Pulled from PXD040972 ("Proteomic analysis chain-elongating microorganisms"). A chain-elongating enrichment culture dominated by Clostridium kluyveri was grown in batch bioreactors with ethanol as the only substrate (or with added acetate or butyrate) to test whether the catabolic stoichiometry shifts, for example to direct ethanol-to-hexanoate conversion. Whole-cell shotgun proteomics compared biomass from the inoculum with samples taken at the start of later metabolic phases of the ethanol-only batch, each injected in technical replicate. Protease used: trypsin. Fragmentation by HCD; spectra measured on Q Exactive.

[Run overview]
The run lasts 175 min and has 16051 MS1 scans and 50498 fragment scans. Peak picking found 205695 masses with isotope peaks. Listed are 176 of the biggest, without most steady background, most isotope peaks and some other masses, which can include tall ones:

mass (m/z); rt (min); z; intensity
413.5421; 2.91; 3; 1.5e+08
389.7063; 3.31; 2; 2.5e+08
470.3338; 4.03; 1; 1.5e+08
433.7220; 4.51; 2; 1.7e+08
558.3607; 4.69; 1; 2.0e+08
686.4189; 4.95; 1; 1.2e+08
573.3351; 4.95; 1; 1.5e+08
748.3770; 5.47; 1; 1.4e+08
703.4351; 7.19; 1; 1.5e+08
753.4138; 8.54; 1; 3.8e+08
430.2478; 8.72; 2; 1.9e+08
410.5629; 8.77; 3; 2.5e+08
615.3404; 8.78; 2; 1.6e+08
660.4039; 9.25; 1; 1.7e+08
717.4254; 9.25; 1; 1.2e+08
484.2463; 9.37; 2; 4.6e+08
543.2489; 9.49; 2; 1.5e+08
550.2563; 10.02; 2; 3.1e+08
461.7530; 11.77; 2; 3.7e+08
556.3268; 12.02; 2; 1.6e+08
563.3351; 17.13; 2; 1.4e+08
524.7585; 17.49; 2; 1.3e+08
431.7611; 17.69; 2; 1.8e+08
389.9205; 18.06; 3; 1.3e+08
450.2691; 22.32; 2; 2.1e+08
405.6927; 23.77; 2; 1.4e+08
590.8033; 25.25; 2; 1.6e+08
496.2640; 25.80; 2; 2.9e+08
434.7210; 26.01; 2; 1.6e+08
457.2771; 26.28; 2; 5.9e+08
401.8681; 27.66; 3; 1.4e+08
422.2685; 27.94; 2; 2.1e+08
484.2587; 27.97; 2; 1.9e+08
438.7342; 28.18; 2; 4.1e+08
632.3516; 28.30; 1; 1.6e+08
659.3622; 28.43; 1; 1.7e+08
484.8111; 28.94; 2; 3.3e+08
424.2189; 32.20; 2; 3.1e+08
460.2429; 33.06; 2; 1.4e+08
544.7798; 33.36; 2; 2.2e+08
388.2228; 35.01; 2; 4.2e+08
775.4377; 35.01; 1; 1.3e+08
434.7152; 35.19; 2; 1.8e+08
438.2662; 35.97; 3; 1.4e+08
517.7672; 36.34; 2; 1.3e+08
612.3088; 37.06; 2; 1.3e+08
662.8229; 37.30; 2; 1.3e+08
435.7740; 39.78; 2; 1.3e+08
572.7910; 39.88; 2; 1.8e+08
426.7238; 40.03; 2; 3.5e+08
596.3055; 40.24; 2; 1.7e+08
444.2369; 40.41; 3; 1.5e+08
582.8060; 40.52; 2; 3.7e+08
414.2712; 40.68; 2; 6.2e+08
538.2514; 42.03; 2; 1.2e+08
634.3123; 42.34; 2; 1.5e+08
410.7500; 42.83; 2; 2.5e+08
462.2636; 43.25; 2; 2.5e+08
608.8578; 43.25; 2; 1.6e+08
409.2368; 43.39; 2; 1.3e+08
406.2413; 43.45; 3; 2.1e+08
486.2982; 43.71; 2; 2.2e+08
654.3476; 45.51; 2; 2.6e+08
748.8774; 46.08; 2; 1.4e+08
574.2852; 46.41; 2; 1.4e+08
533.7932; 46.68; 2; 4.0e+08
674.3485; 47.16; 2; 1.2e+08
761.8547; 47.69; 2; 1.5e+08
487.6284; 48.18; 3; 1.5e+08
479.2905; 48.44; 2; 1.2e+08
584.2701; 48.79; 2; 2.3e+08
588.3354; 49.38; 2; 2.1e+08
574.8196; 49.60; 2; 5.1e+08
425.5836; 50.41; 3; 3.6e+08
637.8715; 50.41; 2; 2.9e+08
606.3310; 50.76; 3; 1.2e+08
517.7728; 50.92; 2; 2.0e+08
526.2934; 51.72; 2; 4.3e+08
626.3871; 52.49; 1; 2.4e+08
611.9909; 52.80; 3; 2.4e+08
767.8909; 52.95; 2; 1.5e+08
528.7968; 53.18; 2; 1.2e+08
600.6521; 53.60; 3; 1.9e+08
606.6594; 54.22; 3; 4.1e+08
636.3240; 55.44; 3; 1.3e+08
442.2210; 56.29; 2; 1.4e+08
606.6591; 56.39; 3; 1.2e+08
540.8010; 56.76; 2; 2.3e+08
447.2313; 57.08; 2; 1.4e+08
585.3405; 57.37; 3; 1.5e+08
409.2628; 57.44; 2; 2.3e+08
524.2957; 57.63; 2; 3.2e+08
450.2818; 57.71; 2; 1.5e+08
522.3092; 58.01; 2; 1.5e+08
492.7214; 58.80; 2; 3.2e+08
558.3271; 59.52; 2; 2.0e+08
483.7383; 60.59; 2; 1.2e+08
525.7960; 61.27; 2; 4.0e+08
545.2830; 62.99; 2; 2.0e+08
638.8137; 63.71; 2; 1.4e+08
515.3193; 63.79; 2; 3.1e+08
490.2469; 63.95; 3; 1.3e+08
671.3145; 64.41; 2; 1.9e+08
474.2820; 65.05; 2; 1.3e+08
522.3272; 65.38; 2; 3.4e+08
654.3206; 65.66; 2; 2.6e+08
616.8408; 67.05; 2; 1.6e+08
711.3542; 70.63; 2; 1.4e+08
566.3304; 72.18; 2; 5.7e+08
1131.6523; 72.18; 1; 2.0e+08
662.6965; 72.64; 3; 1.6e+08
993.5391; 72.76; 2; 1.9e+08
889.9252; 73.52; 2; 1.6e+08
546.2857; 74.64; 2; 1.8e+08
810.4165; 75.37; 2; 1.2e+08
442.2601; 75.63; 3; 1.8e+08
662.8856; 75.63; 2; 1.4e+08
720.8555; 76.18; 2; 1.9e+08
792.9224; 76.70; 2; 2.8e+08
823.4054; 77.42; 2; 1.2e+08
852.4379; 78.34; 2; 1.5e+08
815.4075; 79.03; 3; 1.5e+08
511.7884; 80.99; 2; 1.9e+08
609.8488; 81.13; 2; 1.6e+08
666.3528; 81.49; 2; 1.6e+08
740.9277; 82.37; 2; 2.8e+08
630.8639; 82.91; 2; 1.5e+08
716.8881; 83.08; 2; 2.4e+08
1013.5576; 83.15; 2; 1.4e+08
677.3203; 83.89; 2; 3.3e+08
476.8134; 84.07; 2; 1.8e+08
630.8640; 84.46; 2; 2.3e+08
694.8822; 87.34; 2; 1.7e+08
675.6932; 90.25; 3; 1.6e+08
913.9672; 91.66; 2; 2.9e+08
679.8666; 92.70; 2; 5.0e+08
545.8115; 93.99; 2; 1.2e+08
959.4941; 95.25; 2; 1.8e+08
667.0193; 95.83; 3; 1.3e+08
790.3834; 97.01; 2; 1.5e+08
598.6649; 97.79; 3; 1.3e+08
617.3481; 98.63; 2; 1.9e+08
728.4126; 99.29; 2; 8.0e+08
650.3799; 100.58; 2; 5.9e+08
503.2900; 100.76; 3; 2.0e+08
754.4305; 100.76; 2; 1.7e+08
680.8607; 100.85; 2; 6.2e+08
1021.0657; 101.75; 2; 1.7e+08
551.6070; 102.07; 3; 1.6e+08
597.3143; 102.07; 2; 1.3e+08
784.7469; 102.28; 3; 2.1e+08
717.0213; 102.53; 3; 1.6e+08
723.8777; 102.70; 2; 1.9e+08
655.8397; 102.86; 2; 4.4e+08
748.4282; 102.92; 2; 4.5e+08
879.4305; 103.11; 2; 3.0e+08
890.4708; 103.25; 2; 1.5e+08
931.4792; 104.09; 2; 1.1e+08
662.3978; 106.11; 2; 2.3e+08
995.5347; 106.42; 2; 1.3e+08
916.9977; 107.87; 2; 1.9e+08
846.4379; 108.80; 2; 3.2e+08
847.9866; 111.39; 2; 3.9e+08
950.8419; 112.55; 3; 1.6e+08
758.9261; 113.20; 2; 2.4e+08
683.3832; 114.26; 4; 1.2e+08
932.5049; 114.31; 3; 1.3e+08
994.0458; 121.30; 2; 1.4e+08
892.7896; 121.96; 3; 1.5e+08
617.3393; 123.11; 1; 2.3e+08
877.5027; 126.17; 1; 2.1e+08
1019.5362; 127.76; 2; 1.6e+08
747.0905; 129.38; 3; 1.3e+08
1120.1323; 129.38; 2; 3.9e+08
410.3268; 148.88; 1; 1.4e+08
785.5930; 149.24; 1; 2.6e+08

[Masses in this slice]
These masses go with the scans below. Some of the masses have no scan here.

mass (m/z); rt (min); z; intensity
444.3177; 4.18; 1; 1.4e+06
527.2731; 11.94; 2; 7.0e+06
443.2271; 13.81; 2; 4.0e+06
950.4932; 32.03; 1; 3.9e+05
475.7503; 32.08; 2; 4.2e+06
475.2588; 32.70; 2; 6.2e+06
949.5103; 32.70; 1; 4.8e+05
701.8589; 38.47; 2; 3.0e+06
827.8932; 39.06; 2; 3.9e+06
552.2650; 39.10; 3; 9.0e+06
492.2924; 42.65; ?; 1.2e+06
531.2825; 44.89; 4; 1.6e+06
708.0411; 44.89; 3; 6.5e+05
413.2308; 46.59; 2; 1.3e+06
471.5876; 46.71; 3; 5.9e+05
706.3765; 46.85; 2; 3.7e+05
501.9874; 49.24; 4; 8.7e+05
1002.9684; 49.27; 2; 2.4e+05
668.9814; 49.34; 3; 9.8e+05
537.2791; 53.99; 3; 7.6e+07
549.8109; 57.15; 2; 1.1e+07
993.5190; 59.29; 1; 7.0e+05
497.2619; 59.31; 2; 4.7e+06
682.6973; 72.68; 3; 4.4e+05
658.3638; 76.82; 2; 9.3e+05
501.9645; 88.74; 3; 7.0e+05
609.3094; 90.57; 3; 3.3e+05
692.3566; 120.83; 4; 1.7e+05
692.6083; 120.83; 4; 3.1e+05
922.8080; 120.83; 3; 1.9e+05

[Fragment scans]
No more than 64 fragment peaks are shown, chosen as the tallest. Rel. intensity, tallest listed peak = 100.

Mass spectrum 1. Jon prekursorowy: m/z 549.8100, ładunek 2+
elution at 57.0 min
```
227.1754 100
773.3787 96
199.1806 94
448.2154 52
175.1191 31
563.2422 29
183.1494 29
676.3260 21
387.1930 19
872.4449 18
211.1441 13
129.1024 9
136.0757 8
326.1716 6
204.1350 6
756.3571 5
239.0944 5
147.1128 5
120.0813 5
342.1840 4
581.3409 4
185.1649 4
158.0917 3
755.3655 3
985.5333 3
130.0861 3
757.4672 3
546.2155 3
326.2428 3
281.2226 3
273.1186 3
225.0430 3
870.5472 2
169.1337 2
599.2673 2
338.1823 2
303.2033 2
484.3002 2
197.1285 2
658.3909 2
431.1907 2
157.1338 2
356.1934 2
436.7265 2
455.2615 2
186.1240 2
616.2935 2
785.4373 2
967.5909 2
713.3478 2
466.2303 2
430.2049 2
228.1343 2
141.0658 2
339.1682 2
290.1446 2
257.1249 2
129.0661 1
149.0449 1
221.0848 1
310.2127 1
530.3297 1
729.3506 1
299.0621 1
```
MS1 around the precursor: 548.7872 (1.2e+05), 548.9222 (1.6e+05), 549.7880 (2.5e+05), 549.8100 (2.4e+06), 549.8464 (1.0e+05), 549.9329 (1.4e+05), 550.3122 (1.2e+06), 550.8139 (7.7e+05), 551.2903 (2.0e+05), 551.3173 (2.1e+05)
Fragment assignments:
y1-NH3	158.0917
internal-VP-CO	169.1337
y1	175.1191
internal-PL-CO	183.1494
internal-VP	197.1285
a2	199.1806
internal-PL	211.1441
b2	227.1754
y2-NH3	273.1186
y2	290.1446
internal-LVP	310.2127
internal-PLD	326.1716
b3	326.2428
y7(2+)	387.1930
y4-H2O	430.2049
y4-NH3	431.1907
y8(2+)	436.7265
y4	448.2154
y5-NH3	546.2155
y5	563.2422
internal-PLDGTD	599.2673
y6	676.3260
y7-H2O	755.3655
y7-NH3	756.3571
y7	773.3787
y8	872.4449
y9	985.5333
Ranking:
* ILVPLDGTDR - 0.99

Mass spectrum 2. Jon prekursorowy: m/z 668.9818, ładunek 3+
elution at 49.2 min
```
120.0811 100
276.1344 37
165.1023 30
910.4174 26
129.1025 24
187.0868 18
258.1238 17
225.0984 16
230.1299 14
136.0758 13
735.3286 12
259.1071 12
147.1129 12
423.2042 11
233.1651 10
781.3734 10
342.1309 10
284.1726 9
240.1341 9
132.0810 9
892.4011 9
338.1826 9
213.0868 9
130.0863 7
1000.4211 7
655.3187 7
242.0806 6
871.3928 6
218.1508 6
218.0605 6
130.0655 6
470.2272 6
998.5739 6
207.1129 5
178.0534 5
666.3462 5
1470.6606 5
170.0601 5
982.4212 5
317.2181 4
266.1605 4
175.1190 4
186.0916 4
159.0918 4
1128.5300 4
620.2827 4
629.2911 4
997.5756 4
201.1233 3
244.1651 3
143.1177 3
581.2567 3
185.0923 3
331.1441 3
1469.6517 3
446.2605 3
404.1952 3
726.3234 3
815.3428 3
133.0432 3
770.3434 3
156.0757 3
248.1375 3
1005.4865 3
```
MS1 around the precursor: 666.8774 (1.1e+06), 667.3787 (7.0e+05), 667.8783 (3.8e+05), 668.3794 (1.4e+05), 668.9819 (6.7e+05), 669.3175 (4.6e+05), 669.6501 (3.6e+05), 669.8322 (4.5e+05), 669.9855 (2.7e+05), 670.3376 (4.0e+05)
Fragment assignments:
Imm-F	120.0811
y1-H2O	129.1025
y1-NH3	130.0863
y1	147.1129
internal-PD-CO	185.0923
y3(2+)	207.1129
internal-PD	213.0868
a2	248.1375
b2-H2O	258.1238
b2-NH3	259.1071
y2-H2O	266.1605
b2	276.1344
y2	284.1726
internal-PDE	342.1309
b3	423.2042
internal-PDEK	470.2272
y10-H2O(2+)	620.2827
y10(2+)	629.2911
y5	655.3187
y12-H2O(2+)	726.3234
y12(2+)	735.3286
y6	770.3434
y7	871.3928
y8-H2O	982.4212
y9	1128.5300
y12	1469.6517
y12 13C	1470.6606
Ranking:
* FQFIPDEKETDNQEHK - 0.99

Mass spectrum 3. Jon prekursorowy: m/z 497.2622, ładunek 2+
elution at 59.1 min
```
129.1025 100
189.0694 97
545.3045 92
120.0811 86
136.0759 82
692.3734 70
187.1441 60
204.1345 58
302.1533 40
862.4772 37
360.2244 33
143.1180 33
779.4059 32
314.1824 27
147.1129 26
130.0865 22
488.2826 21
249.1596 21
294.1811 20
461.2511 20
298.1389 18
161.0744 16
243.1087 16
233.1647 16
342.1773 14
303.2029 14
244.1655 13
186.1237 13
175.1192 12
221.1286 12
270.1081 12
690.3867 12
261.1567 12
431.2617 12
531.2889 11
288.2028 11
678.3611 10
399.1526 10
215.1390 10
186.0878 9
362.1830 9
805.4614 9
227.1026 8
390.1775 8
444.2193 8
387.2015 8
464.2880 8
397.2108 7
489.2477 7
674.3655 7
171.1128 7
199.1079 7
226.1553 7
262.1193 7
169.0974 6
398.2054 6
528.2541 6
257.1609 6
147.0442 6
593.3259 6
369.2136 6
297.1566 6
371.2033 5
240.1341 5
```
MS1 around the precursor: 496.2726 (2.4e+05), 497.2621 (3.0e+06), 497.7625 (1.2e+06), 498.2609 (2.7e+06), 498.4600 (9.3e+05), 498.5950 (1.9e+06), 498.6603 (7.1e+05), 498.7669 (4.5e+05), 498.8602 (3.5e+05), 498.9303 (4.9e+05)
Fragment assignments:
Imm-F	120.0811
y1-H2O	129.1025
y1-NH3	130.0865
internal-GL-CO	143.1180
y1	147.1129
a2	161.0744
internal-GL	171.1128
internal-GGA	186.0878
y2-H2O	186.1237
b2	189.0694
y2	204.1345
internal-GGAG	243.1087
internal-FGG	262.1193
b3	302.1533
y3	303.2029
y4	360.2244
y5	431.2617
y6	488.2826
y7	545.3045
y8	692.3734
y9	805.4614
y10	862.4772
Ranking:
* MGLFGGAGVGK - 0.99

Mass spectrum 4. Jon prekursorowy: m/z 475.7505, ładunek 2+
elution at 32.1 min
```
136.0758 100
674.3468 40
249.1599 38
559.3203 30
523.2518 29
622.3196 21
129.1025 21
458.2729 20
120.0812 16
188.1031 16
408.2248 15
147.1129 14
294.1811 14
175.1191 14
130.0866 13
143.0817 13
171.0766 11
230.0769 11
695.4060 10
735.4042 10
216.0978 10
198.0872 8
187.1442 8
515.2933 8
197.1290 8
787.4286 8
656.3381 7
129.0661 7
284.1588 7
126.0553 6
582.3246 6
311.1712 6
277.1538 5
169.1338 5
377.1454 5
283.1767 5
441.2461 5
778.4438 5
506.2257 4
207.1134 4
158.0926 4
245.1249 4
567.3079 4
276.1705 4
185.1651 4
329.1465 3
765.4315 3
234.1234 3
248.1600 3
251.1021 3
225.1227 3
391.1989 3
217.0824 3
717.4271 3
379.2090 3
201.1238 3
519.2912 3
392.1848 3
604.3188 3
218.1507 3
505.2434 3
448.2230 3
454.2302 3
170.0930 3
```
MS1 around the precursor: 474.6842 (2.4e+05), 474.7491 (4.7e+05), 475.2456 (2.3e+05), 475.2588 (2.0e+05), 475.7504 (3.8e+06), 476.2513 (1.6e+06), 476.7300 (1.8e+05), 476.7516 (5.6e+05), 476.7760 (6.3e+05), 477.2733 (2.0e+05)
Fragment assignments:
Imm-F	120.0812
y1-H2O	129.1025
y1-NH3	130.0866
y1	147.1129
a2	188.1031
b2-H2O	198.0872
b2	216.0978
y2-H2O	276.1705
y2-NH3	277.1538
y2	294.1811
b3-H2O	311.1712
internal-VN(+0.98)N	329.1465
internal-N(+0.98)NF	377.1454
y3-NH3	391.1989
y3	408.2248
y4-H2O	505.2434
y4-NH3	506.2257
y4	523.2518
y5	622.3196
y6	735.4042
Ranking:
* NTLVN(+0.98)NFK - 0.95

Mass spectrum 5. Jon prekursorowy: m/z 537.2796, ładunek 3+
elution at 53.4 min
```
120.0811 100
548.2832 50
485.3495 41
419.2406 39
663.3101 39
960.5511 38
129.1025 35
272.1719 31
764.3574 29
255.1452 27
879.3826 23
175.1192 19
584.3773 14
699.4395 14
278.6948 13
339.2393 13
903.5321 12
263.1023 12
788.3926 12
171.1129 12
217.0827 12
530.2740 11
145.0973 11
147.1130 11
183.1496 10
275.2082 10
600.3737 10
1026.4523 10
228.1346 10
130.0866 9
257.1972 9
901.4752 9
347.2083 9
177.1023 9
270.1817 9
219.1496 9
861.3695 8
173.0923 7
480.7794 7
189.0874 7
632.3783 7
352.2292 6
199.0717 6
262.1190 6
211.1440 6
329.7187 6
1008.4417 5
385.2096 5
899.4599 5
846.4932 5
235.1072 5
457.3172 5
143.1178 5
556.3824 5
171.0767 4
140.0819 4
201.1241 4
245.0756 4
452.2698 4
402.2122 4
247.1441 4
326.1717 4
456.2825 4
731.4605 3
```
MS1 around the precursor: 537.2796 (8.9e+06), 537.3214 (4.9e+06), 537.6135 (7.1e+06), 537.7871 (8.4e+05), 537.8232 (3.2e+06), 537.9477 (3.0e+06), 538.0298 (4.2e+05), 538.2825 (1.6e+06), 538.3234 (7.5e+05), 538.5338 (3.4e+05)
Fragment assignments: no assignments
Ranking: not identified

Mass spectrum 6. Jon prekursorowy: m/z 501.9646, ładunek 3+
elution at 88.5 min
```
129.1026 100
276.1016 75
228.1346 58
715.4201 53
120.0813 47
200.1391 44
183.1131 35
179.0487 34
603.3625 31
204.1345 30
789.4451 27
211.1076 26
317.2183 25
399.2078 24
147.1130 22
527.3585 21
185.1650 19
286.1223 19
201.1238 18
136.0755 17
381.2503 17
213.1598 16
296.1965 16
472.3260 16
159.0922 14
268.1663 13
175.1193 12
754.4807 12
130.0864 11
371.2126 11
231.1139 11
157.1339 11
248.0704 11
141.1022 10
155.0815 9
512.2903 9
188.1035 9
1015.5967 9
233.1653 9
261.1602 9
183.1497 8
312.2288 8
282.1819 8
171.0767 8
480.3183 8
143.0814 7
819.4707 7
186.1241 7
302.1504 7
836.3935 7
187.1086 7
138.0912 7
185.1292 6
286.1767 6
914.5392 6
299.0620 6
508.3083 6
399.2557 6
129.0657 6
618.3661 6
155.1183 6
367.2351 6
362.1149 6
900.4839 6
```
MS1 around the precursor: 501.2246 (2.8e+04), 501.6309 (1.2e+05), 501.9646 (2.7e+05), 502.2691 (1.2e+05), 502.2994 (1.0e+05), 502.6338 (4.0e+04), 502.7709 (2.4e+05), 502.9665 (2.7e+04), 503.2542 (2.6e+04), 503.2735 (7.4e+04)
Fragment assignments:
Imm-F	120.0813
y1-H2O	129.1026
y1-NH3	130.0864
y1	147.1130
y2-H2O	186.1241
y2-NH3	187.1086
a2	200.1391
y2	204.1345
b2-NH3	211.1076
b2	228.1346
internal-PGM	286.1223
y3	317.2183
internal-PGMI	399.2078
y10(2+)	508.3083
internal-PGMII	512.2903
y6	618.3661
y7	715.4201
y10	1015.5967
Ranking:
* LNIFTAKPGMIIGK with an M+1 precursor - 0.99

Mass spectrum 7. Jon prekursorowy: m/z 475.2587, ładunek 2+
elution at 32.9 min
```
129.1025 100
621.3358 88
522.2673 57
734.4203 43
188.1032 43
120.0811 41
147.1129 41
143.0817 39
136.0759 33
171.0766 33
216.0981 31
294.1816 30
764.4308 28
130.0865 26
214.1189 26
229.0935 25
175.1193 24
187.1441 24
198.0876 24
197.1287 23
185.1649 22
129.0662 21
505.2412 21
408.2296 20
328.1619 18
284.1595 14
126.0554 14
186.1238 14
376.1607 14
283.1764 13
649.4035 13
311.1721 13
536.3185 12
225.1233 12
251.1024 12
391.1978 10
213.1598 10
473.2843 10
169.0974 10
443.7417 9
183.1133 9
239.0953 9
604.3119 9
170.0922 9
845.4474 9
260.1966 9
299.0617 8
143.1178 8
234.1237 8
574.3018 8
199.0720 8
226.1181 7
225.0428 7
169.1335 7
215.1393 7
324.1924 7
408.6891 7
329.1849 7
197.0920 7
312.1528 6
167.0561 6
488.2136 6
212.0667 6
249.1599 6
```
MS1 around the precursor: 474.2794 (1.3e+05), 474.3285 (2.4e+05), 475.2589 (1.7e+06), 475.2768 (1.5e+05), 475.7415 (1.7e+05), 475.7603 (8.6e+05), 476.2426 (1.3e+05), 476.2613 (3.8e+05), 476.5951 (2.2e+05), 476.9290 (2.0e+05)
Relative to scan 4, the neutral mass is about 0.98 Da lighter. Recurring here: that scan's b2, y1 and y2. Moved by the same mass: that scan's y4 to 522.2673, y5 to 621.3358, y6 to 734.4203.
Fragment assignments:
Imm-F	120.0811
y1-H2O	129.1025
y1-NH3	130.0865
y1	147.1129
internal-LV-CO	185.1649
internal-VN-CO	186.1238
internal-TL-CO	187.1441
a2	188.1032
internal-TL-H2O	197.1287
b2-H2O	198.0876
b2-NH3	199.0720
internal-LV	213.1598
internal-VN	214.1189
internal-TL	215.1393
b2	216.0981
internal-NN	229.0935
y2	294.1816
y5(2+)	311.1721
b3-NH3	312.1528
internal-VNN	328.1619
b3	329.1849
internal-NNF	376.1607
y3-NH3	391.1978
y4-NH3	505.2412
y4	522.2673
y5-NH3	604.3119
y5	621.3358
y6	734.4203
Ranking:
* NTLVNNFK - 0.99

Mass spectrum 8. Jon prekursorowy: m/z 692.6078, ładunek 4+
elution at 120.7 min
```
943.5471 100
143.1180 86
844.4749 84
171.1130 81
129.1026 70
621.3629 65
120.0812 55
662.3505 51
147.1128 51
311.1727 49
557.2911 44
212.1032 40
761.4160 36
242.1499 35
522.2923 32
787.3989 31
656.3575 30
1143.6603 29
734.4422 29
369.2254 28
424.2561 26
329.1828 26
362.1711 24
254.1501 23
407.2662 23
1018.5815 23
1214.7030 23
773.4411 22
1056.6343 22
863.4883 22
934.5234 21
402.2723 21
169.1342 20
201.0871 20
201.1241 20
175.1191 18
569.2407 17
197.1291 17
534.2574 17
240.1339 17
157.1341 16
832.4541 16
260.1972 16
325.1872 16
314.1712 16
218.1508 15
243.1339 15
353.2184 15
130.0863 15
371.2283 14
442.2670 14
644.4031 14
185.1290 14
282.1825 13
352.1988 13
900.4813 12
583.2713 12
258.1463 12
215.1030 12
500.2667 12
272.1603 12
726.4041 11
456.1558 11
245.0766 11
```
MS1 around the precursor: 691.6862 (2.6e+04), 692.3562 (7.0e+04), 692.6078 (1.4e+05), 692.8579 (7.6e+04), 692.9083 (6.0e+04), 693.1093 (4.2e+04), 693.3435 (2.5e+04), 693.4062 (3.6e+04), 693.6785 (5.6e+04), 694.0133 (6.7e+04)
Fragment assignments:
Imm-F	120.0812
y1-H2O	129.1026
y1-NH3	130.0863
y1	147.1128
y2	260.1972
internal-ELA	314.1712
internal-VDF	362.1711
y3	407.2662
y4	522.2923
y5	621.3629
b6	662.3505
y6	734.4422
b7	761.4160
b8	832.4541
y7	863.4883
y8	934.5234
Ranking:
* KVTFADVAGADEEKEELAEIVDFLK with an M+1 precursor - 0.90

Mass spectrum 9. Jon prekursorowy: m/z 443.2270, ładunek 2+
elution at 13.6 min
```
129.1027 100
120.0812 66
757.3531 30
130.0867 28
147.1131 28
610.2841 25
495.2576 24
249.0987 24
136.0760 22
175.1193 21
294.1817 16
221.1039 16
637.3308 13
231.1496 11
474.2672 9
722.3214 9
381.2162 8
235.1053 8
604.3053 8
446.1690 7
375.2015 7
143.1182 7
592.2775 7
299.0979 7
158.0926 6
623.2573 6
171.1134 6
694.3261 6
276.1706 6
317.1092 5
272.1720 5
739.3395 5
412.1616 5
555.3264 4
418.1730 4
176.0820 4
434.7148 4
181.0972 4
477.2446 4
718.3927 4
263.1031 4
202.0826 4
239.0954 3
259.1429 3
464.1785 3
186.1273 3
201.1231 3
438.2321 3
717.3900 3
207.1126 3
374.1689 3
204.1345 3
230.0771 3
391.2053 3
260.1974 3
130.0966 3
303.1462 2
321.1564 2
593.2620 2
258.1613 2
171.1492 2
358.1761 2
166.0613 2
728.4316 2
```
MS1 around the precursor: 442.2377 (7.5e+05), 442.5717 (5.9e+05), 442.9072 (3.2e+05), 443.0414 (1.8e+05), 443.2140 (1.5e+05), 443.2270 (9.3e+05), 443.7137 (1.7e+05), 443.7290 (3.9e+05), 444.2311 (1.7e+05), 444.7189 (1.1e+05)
Fragment assignments:
Imm-F	120.0812
y1-H2O	129.1027
y1-NH3	130.0867
y1	147.1131
internal-SN	202.0826
b2-H2O	258.1613
b2-NH3	259.1429
internal-FD	263.1031
b2	276.1706
y2	294.1817
internal-DSN-H2O	299.0979
internal-DSN	317.1092
b3-NH3	374.1689
p-NH3(2+)	434.7148
internal-FDSN	464.1785
y4-H2O	477.2446
y4	495.2576
b5	592.2775
y5-NH3	593.2620
y5	610.2841
b6-NH3	722.3214
b6	739.3395
y6	757.3531
Ranking:
* KFDSNFK - 0.70

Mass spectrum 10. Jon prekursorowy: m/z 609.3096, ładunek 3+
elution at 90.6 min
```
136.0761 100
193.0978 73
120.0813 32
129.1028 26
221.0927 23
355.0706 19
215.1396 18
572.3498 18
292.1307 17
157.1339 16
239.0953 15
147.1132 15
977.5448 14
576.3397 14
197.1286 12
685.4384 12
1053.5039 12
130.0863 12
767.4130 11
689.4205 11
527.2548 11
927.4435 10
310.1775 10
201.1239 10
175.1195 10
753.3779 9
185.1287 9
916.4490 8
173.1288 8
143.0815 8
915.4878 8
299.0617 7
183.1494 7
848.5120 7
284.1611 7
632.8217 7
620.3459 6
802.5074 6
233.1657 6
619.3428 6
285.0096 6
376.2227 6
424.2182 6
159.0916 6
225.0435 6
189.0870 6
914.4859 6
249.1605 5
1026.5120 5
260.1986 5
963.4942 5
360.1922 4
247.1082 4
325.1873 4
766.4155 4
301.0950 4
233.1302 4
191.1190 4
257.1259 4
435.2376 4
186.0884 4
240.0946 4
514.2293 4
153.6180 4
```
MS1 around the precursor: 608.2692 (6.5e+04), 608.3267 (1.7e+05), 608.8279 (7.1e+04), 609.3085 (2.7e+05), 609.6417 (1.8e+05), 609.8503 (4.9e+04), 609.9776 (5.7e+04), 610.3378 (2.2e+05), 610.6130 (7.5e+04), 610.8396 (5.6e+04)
Fragment assignments:
y1-H2O	129.1028
y1-NH3	130.0863
Imm-Y	136.0761
internal-AA	143.0815
y1	147.1132
internal-AL-CO	157.1339
internal-LS-CO	173.1288
internal-AL	185.1287
a2	193.0978
internal-LT-H2O	197.1286
internal-LS	201.1239
internal-LT	215.1396
b2	221.0927
b3	292.1307
y2	310.1775
y3	424.2182
internal-SPLH	435.2376
y8(2+)	527.2548
y5-H2O	620.3459
y6	753.3779
y7	916.4490
y8	1053.5039
Ranking:
* GYAALSPLHYDLTNYK - 0.99

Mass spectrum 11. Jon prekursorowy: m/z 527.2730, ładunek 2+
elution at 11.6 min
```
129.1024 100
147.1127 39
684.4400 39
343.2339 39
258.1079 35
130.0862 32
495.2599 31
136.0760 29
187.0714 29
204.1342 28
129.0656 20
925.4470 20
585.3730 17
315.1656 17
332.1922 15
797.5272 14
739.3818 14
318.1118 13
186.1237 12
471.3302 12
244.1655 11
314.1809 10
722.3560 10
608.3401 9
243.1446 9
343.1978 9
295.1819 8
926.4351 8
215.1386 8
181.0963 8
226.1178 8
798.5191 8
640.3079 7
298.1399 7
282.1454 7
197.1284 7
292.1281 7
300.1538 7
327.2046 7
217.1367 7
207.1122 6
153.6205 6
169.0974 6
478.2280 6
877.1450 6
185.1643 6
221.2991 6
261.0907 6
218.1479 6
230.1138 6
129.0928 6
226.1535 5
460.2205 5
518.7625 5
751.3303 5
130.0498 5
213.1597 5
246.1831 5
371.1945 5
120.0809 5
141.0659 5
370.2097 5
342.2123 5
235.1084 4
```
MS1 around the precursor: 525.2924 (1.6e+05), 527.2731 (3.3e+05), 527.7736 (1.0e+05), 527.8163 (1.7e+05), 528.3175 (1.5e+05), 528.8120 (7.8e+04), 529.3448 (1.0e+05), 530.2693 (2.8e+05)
Fragment assignments:
y1-H2O	129.1024
y1-NH3	130.0862
Imm-Y	136.0760
y1	147.1127
b2-NH3	169.0974
b2	186.1237
y2	204.1342
b3-NH3	298.1399
y3-H2O	314.1809
b3	315.1656
internal-GEM	318.1118
y3	332.1922
y4-NH3	478.2280
y4	495.2599
p-NH3(2+)	518.7625
y5	608.3401
b6	722.3560
y6	739.3818
y8	925.4470
Ranking:
* KGEMIYQGK - 0.99

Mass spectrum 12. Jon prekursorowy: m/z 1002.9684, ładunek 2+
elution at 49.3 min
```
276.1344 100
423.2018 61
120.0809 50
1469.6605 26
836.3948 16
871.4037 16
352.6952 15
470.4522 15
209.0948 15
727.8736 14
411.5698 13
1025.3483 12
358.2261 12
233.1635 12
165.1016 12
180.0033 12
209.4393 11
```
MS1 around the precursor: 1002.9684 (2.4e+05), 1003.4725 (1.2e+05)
The same neutral mass as scan 2, at another charge and at about the same time. Recurring here: that scan's b2, b3, y7 and y12.
Fragment assignments:
Imm-F	120.0809
b2	276.1344
b3	423.2018
y7	871.4037
y12	1469.6605
Ranking:
* FQFIPDEKETDNQEHK - 0.90

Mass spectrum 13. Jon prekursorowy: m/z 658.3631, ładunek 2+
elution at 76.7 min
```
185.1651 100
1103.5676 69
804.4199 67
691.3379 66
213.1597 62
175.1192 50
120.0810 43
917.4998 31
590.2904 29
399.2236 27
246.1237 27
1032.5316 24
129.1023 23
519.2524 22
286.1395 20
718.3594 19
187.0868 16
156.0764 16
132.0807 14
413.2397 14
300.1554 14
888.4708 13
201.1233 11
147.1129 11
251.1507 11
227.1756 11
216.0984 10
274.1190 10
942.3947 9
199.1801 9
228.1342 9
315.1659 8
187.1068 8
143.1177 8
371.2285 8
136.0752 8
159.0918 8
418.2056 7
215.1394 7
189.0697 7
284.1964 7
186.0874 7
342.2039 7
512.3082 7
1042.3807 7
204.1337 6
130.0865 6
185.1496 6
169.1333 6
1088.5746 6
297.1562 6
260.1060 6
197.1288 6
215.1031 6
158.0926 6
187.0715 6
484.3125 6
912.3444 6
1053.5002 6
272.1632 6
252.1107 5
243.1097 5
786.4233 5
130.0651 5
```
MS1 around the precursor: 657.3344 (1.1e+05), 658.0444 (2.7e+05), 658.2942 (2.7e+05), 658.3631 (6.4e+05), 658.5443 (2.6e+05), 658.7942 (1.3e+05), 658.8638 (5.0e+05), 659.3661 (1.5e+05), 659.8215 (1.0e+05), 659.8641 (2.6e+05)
Fragment assignments:
y1-NH3	158.0926
y1	175.1192
a2	185.1651
internal-AD	187.0715
internal-LT-H2O	197.1288
internal-IL-CO	199.1801
b2	213.1597
internal-LT	215.1394
internal-IL	227.1756
b3	284.1964
internal-VAD	286.1395
internal-ADI	300.1554
internal-DIL	342.2039
a4	371.2285
b4	399.2236
internal-ADIL	413.2397
y4	418.2056
a5	484.3125
b5	512.3082
y5	519.2524
y6	590.2904
y7	691.3379
y8	804.4199
y9	917.4998
y10	1032.5316
y11	1103.5676
Ranking:
* LVADILTATGADR - 0.99

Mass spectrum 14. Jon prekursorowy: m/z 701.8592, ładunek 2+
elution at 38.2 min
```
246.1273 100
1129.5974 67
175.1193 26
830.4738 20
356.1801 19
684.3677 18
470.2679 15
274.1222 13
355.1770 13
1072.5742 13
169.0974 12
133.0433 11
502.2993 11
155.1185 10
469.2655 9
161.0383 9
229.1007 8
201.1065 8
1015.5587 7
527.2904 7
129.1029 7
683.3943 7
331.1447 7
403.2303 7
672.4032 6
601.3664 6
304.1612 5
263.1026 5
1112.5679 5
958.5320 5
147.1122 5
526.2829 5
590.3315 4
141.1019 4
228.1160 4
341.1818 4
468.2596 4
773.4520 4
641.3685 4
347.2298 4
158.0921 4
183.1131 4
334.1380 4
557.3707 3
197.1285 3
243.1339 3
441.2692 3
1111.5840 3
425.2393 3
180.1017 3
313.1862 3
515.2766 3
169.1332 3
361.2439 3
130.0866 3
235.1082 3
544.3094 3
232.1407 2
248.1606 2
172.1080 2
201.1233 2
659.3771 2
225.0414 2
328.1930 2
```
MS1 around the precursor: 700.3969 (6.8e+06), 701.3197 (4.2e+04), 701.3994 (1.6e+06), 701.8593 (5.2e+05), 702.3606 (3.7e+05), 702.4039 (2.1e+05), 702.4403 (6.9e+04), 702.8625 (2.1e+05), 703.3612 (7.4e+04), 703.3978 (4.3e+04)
Fragment assignments:
a1	133.0433
y1-NH3	158.0921
y1	175.1193
a2	246.1273
b2	274.1222
y2	304.1612
b3	331.1447
y3	403.2303
y4	502.2993
y5	601.3664
y6	672.4032
y7	773.4520
y8	830.4738
y9	958.5320
y10	1015.5587
y11	1072.5742
y12-H2O	1111.5840
y12-NH3	1112.5679
y12	1129.5974
Ranking:
* C(+57.02)IGGGQGTAVVVER - 0.99

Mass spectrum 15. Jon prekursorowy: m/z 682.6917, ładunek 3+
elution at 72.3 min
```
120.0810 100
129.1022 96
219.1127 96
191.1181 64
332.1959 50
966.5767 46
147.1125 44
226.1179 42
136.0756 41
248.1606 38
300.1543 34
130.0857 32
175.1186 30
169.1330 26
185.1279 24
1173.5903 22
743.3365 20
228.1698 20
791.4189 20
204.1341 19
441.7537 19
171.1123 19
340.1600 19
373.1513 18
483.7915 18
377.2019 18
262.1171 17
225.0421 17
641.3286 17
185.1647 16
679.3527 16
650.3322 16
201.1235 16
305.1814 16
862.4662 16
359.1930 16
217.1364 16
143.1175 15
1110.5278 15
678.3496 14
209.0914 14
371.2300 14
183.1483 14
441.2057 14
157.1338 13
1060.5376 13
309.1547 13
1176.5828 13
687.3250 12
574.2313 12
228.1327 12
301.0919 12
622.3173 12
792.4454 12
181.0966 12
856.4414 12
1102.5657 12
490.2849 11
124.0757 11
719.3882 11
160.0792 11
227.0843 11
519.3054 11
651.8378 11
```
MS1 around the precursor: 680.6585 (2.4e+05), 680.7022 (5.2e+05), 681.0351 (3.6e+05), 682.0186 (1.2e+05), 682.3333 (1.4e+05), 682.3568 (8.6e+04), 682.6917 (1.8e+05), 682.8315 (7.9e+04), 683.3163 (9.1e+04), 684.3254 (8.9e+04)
Fragment assignments:
Imm-F	120.0810
y1-H2O	129.1022
y1-NH3	130.0857
y1	147.1125
y2	248.1606
y3-H2O	359.1930
y3	377.2019
y4	490.2849
y6	678.3496
y7	791.4189
y8	862.4662
y11	1176.5828
Ranking:
* KFHGGVLMGQEALGMIETK - 0.90

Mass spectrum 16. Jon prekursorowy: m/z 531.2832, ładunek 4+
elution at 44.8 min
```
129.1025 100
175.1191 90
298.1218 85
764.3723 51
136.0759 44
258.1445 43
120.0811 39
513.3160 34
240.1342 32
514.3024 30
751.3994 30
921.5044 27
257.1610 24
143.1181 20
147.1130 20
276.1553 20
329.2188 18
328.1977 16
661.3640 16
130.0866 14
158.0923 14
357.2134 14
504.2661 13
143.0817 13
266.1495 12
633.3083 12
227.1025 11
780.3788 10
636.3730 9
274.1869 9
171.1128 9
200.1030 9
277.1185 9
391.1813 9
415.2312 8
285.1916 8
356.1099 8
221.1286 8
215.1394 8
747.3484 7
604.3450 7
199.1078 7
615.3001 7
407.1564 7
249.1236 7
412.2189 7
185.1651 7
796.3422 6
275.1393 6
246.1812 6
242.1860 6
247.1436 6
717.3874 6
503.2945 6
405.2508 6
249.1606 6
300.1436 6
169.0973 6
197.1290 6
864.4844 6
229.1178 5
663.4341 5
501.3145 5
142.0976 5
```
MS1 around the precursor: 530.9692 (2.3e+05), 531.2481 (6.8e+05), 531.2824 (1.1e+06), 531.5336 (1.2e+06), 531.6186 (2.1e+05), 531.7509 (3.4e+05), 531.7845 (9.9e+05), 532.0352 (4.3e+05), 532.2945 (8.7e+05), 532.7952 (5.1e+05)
Fragment assignments:
Imm-F	120.0811
y1-H2O	129.1025
y1-NH3	130.0866
Imm-Y	136.0759
y1	147.1130
y2-H2O	258.1445
b2-NH3	275.1393
y2	276.1553
y3	391.1813
b3	405.2508
internal-KPGE	412.2189
y4	504.2661
y5-H2O	615.3001
y5	633.3083
y6	780.3788
Ranking:
* KYLKPGEKPEATFELDEK - 0.90

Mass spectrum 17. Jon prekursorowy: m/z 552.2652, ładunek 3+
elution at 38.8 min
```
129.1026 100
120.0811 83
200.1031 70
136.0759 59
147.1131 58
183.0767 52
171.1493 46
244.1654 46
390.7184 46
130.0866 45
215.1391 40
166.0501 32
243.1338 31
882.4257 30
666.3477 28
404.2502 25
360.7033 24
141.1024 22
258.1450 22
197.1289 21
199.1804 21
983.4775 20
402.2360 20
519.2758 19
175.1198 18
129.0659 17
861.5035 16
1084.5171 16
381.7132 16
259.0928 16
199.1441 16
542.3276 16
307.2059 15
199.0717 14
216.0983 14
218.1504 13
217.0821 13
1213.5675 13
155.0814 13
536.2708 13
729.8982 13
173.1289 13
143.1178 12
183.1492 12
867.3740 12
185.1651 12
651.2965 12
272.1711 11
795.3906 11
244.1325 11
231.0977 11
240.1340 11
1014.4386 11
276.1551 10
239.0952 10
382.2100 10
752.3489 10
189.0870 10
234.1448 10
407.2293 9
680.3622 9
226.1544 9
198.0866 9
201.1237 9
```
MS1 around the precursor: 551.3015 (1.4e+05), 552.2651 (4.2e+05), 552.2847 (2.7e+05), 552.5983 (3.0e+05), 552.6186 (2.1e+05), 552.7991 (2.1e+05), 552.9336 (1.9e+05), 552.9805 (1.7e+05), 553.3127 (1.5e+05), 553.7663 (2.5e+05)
Fragment assignments:
Imm-F	120.0811
y1-H2O	129.1026
y1-NH3	130.0866
y1	147.1131
b2-NH3	183.0767
b2	200.1031
y2-H2O	258.1450
y2	276.1551
y3	404.2502
y4	519.2758
y5	666.3477
y6	795.3906
y7	882.4257
y8	983.4775
y9	1084.5171
y10	1213.5675
Ranking:
* AQIEETTSEFDKEK - 0.99

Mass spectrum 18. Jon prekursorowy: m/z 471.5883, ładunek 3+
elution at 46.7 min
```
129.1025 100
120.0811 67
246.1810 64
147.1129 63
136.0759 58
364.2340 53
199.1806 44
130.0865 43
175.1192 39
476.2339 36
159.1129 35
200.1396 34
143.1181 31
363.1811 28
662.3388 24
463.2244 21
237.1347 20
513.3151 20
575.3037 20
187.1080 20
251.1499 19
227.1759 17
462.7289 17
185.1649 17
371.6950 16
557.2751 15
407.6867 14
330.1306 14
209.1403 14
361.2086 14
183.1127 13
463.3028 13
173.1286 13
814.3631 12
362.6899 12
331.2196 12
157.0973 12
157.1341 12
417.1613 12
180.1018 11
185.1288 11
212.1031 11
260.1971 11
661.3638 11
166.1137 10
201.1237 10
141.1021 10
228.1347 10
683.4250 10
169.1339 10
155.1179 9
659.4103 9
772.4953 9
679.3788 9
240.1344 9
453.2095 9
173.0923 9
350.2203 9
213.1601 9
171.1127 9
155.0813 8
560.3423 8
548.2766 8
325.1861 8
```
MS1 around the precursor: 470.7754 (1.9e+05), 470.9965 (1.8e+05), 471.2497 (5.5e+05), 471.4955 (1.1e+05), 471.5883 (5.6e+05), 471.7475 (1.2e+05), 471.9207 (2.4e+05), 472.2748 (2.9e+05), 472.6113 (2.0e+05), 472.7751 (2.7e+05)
Fragment assignments:
y1-H2O	129.1025
y1-NH3	130.0865
y1	147.1129
a2	199.1806
b2	227.1759
y2	246.1810
internal-VDD	330.1306
internal-LHV	350.2203
y3	361.2086
b3	364.2340
internal-SVDD	417.1613
internal-HVSE	453.2095
b4	463.3028
y4	476.2339
y5	575.3037
b6-H2O	661.3638
y6	662.3388
b6	679.3788
Ranking:
* LLHVSEASVDDVK with an M+1 precursor - 0.99

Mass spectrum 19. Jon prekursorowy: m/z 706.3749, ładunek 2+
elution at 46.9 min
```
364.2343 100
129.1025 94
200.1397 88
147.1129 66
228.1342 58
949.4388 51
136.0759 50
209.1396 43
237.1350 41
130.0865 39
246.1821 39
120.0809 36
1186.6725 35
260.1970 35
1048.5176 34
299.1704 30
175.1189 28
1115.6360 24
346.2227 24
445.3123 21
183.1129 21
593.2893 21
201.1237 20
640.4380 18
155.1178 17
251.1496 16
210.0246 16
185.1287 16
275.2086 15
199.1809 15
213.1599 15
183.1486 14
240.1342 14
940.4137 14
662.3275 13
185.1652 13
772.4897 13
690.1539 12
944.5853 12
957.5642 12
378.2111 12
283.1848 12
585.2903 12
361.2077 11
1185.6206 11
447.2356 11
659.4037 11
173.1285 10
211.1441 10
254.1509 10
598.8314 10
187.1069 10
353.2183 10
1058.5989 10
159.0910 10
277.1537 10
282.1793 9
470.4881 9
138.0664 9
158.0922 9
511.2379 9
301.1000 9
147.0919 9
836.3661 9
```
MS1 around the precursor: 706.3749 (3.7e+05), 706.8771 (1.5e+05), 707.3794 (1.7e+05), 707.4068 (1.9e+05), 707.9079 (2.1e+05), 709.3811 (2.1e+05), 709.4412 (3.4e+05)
Fragment assignments:
y1-H2O	129.1025
y1-NH3	130.0865
y1	147.1129
a2	199.1809
y2	246.1821
b3-H2O	346.2227
y3	361.2077
b3	364.2343
y11(2+)	593.2893
y6	662.3275
y9	949.4388
y10	1048.5176
Ranking:
* LLHVSEASVDDVK - 0.99

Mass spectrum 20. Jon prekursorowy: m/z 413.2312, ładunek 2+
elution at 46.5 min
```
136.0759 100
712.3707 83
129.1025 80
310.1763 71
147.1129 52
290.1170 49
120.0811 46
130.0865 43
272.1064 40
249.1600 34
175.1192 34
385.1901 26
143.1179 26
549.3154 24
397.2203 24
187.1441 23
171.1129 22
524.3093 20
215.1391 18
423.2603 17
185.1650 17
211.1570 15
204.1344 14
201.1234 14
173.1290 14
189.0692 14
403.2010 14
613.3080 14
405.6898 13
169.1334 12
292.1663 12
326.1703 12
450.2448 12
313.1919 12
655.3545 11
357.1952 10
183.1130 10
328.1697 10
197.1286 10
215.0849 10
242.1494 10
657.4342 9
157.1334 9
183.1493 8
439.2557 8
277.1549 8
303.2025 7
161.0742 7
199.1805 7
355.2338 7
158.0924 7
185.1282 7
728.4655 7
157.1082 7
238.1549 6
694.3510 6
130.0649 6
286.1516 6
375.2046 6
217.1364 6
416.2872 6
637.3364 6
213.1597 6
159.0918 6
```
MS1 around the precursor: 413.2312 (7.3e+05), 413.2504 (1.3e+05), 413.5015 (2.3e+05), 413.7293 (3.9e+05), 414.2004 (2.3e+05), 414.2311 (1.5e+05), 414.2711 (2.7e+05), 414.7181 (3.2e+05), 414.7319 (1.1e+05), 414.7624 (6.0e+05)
Fragment assignments:
y1-H2O	129.1025
y1-NH3	130.0865
Imm-Y	136.0759
a2	143.1179
y1	147.1129
b2	171.1129
internal-GMT-H2O	272.1064
internal-GMT	290.1170
y2-H2O	292.1663
y2	310.1763
a4	375.2046
b4-H2O	385.1901
b4	403.2010
y3	423.2603
y4	524.3093
y5-H2O	637.3364
y5	655.3545
y6	712.3707
Ranking:
* IGMTLYK - 0.99

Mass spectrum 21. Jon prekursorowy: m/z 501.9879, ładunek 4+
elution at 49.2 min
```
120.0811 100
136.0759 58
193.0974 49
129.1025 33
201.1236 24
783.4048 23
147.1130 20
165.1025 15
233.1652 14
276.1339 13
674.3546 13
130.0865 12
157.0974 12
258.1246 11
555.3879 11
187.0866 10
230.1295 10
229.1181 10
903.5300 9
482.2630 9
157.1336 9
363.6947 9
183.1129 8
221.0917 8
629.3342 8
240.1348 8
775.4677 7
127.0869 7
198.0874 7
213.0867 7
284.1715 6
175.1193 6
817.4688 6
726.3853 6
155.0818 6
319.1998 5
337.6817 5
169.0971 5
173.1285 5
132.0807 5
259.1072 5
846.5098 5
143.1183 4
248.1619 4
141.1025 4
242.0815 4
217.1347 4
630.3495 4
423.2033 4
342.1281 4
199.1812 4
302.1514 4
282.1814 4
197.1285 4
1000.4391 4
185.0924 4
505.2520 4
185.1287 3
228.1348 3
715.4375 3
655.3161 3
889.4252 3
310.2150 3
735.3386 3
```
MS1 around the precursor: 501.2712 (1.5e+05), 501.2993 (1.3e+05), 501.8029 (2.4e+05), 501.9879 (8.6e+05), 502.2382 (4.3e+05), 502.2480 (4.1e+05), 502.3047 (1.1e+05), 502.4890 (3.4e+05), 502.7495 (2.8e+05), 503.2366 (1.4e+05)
The same neutral mass as scan 2, at another charge and at about the same time. Shared peaks include that scan's b2, b3, y1, y2, y5 and y12(2+).
Fragment assignments:
Imm-F	120.0811
y1-H2O	129.1025
y1-NH3	130.0865
y1	147.1130
b2-H2O	258.1246
b2-NH3	259.1072
b2	276.1339
y2	284.1715
internal-PDE	342.1281
b3	423.2033
y5	655.3161
y12(2+)	735.3386
y8	1000.4391
Ranking:
* FQFIPDEKETDNQEHK - 0.90

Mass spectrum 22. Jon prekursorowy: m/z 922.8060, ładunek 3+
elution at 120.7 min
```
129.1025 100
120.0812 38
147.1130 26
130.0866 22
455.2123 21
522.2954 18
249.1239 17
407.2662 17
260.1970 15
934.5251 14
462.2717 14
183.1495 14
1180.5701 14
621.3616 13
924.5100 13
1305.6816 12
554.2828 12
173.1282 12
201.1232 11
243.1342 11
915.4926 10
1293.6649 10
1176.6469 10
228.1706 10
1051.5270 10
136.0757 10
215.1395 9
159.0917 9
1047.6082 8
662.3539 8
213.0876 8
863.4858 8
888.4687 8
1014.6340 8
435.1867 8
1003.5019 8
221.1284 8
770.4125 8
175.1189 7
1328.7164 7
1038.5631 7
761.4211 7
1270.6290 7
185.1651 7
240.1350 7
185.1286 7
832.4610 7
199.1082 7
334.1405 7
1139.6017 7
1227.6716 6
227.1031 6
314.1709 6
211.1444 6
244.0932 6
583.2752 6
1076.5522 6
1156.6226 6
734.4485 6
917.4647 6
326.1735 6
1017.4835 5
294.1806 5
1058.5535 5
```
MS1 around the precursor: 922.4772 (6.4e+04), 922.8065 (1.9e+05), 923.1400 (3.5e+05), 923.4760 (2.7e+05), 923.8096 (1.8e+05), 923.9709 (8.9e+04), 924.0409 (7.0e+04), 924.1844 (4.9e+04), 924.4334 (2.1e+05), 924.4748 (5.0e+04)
Fragment assignments:
Imm-F	120.0812
y1-H2O	129.1025
y1-NH3	130.0866
y1	147.1130
b2-NH3	211.1444
b2	228.1706
internal-GAD	244.0932
y2	260.1970
internal-ELA	314.1709
internal-FAD	334.1405
y3	407.2662
internal-TFAD	435.1867
y4	522.2954
y5	621.3616
b6	662.3539
y6	734.4485
b7	761.4211
b8	832.4610
y7	863.4858
y8	934.5251
y18(2+)	1003.5019
y9	1047.6082
y10	1176.6469
b22(2+)	1180.5701
y11	1305.6816
Ranking:
* KVTFADVAGADEEKEELAEIVDFLK - 0.99

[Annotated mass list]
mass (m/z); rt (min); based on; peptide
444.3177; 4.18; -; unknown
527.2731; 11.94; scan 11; KGEMIYQGK
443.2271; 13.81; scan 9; KFDSNFK (uncertain)
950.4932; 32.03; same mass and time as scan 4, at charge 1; NTLVN(+0.98)NFK
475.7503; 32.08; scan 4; NTLVN(+0.98)NFK
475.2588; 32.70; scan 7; NTLVNNFK
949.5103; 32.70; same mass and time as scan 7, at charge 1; NTLVNNFK
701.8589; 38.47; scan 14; C(+57.02)IGGGQGTAVVVER
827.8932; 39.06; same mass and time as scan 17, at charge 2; AQIEETTSEFDKEK
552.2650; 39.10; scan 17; AQIEETTSEFDKEK
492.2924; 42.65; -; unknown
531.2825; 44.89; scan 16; KYLKPGEKPEATFELDEK
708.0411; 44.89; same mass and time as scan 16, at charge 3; KYLKPGEKPEATFELDEK
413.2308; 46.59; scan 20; IGMTLYK
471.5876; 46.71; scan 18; LLHVSEASVDDVK with an M+1 precursor
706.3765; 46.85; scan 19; LLHVSEASVDDVK
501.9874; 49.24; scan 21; FQFIPDEKETDNQEHK
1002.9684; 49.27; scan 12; FQFIPDEKETDNQEHK
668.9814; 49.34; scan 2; FQFIPDEKETDNQEHK
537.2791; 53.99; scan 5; unknown
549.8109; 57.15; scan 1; ILVPLDGTDR
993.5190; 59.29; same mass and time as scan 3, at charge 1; MGLFGGAGVGK
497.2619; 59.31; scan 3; MGLFGGAGVGK
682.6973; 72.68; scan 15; KFHGGVLMGQEALGMIETK
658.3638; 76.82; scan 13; LVADILTATGADR
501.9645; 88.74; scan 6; LNIFTAKPGMIIGK with an M+1 precursor
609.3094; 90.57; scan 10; GYAALSPLHYDLTNYK
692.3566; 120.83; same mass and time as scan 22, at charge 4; KVTFADVAGADEEKEELAEIVDFLK
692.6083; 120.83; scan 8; KVTFADVAGADEEKEELAEIVDFLK with an M+1 precursor
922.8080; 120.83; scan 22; KVTFADVAGADEEKEELAEIVDFLK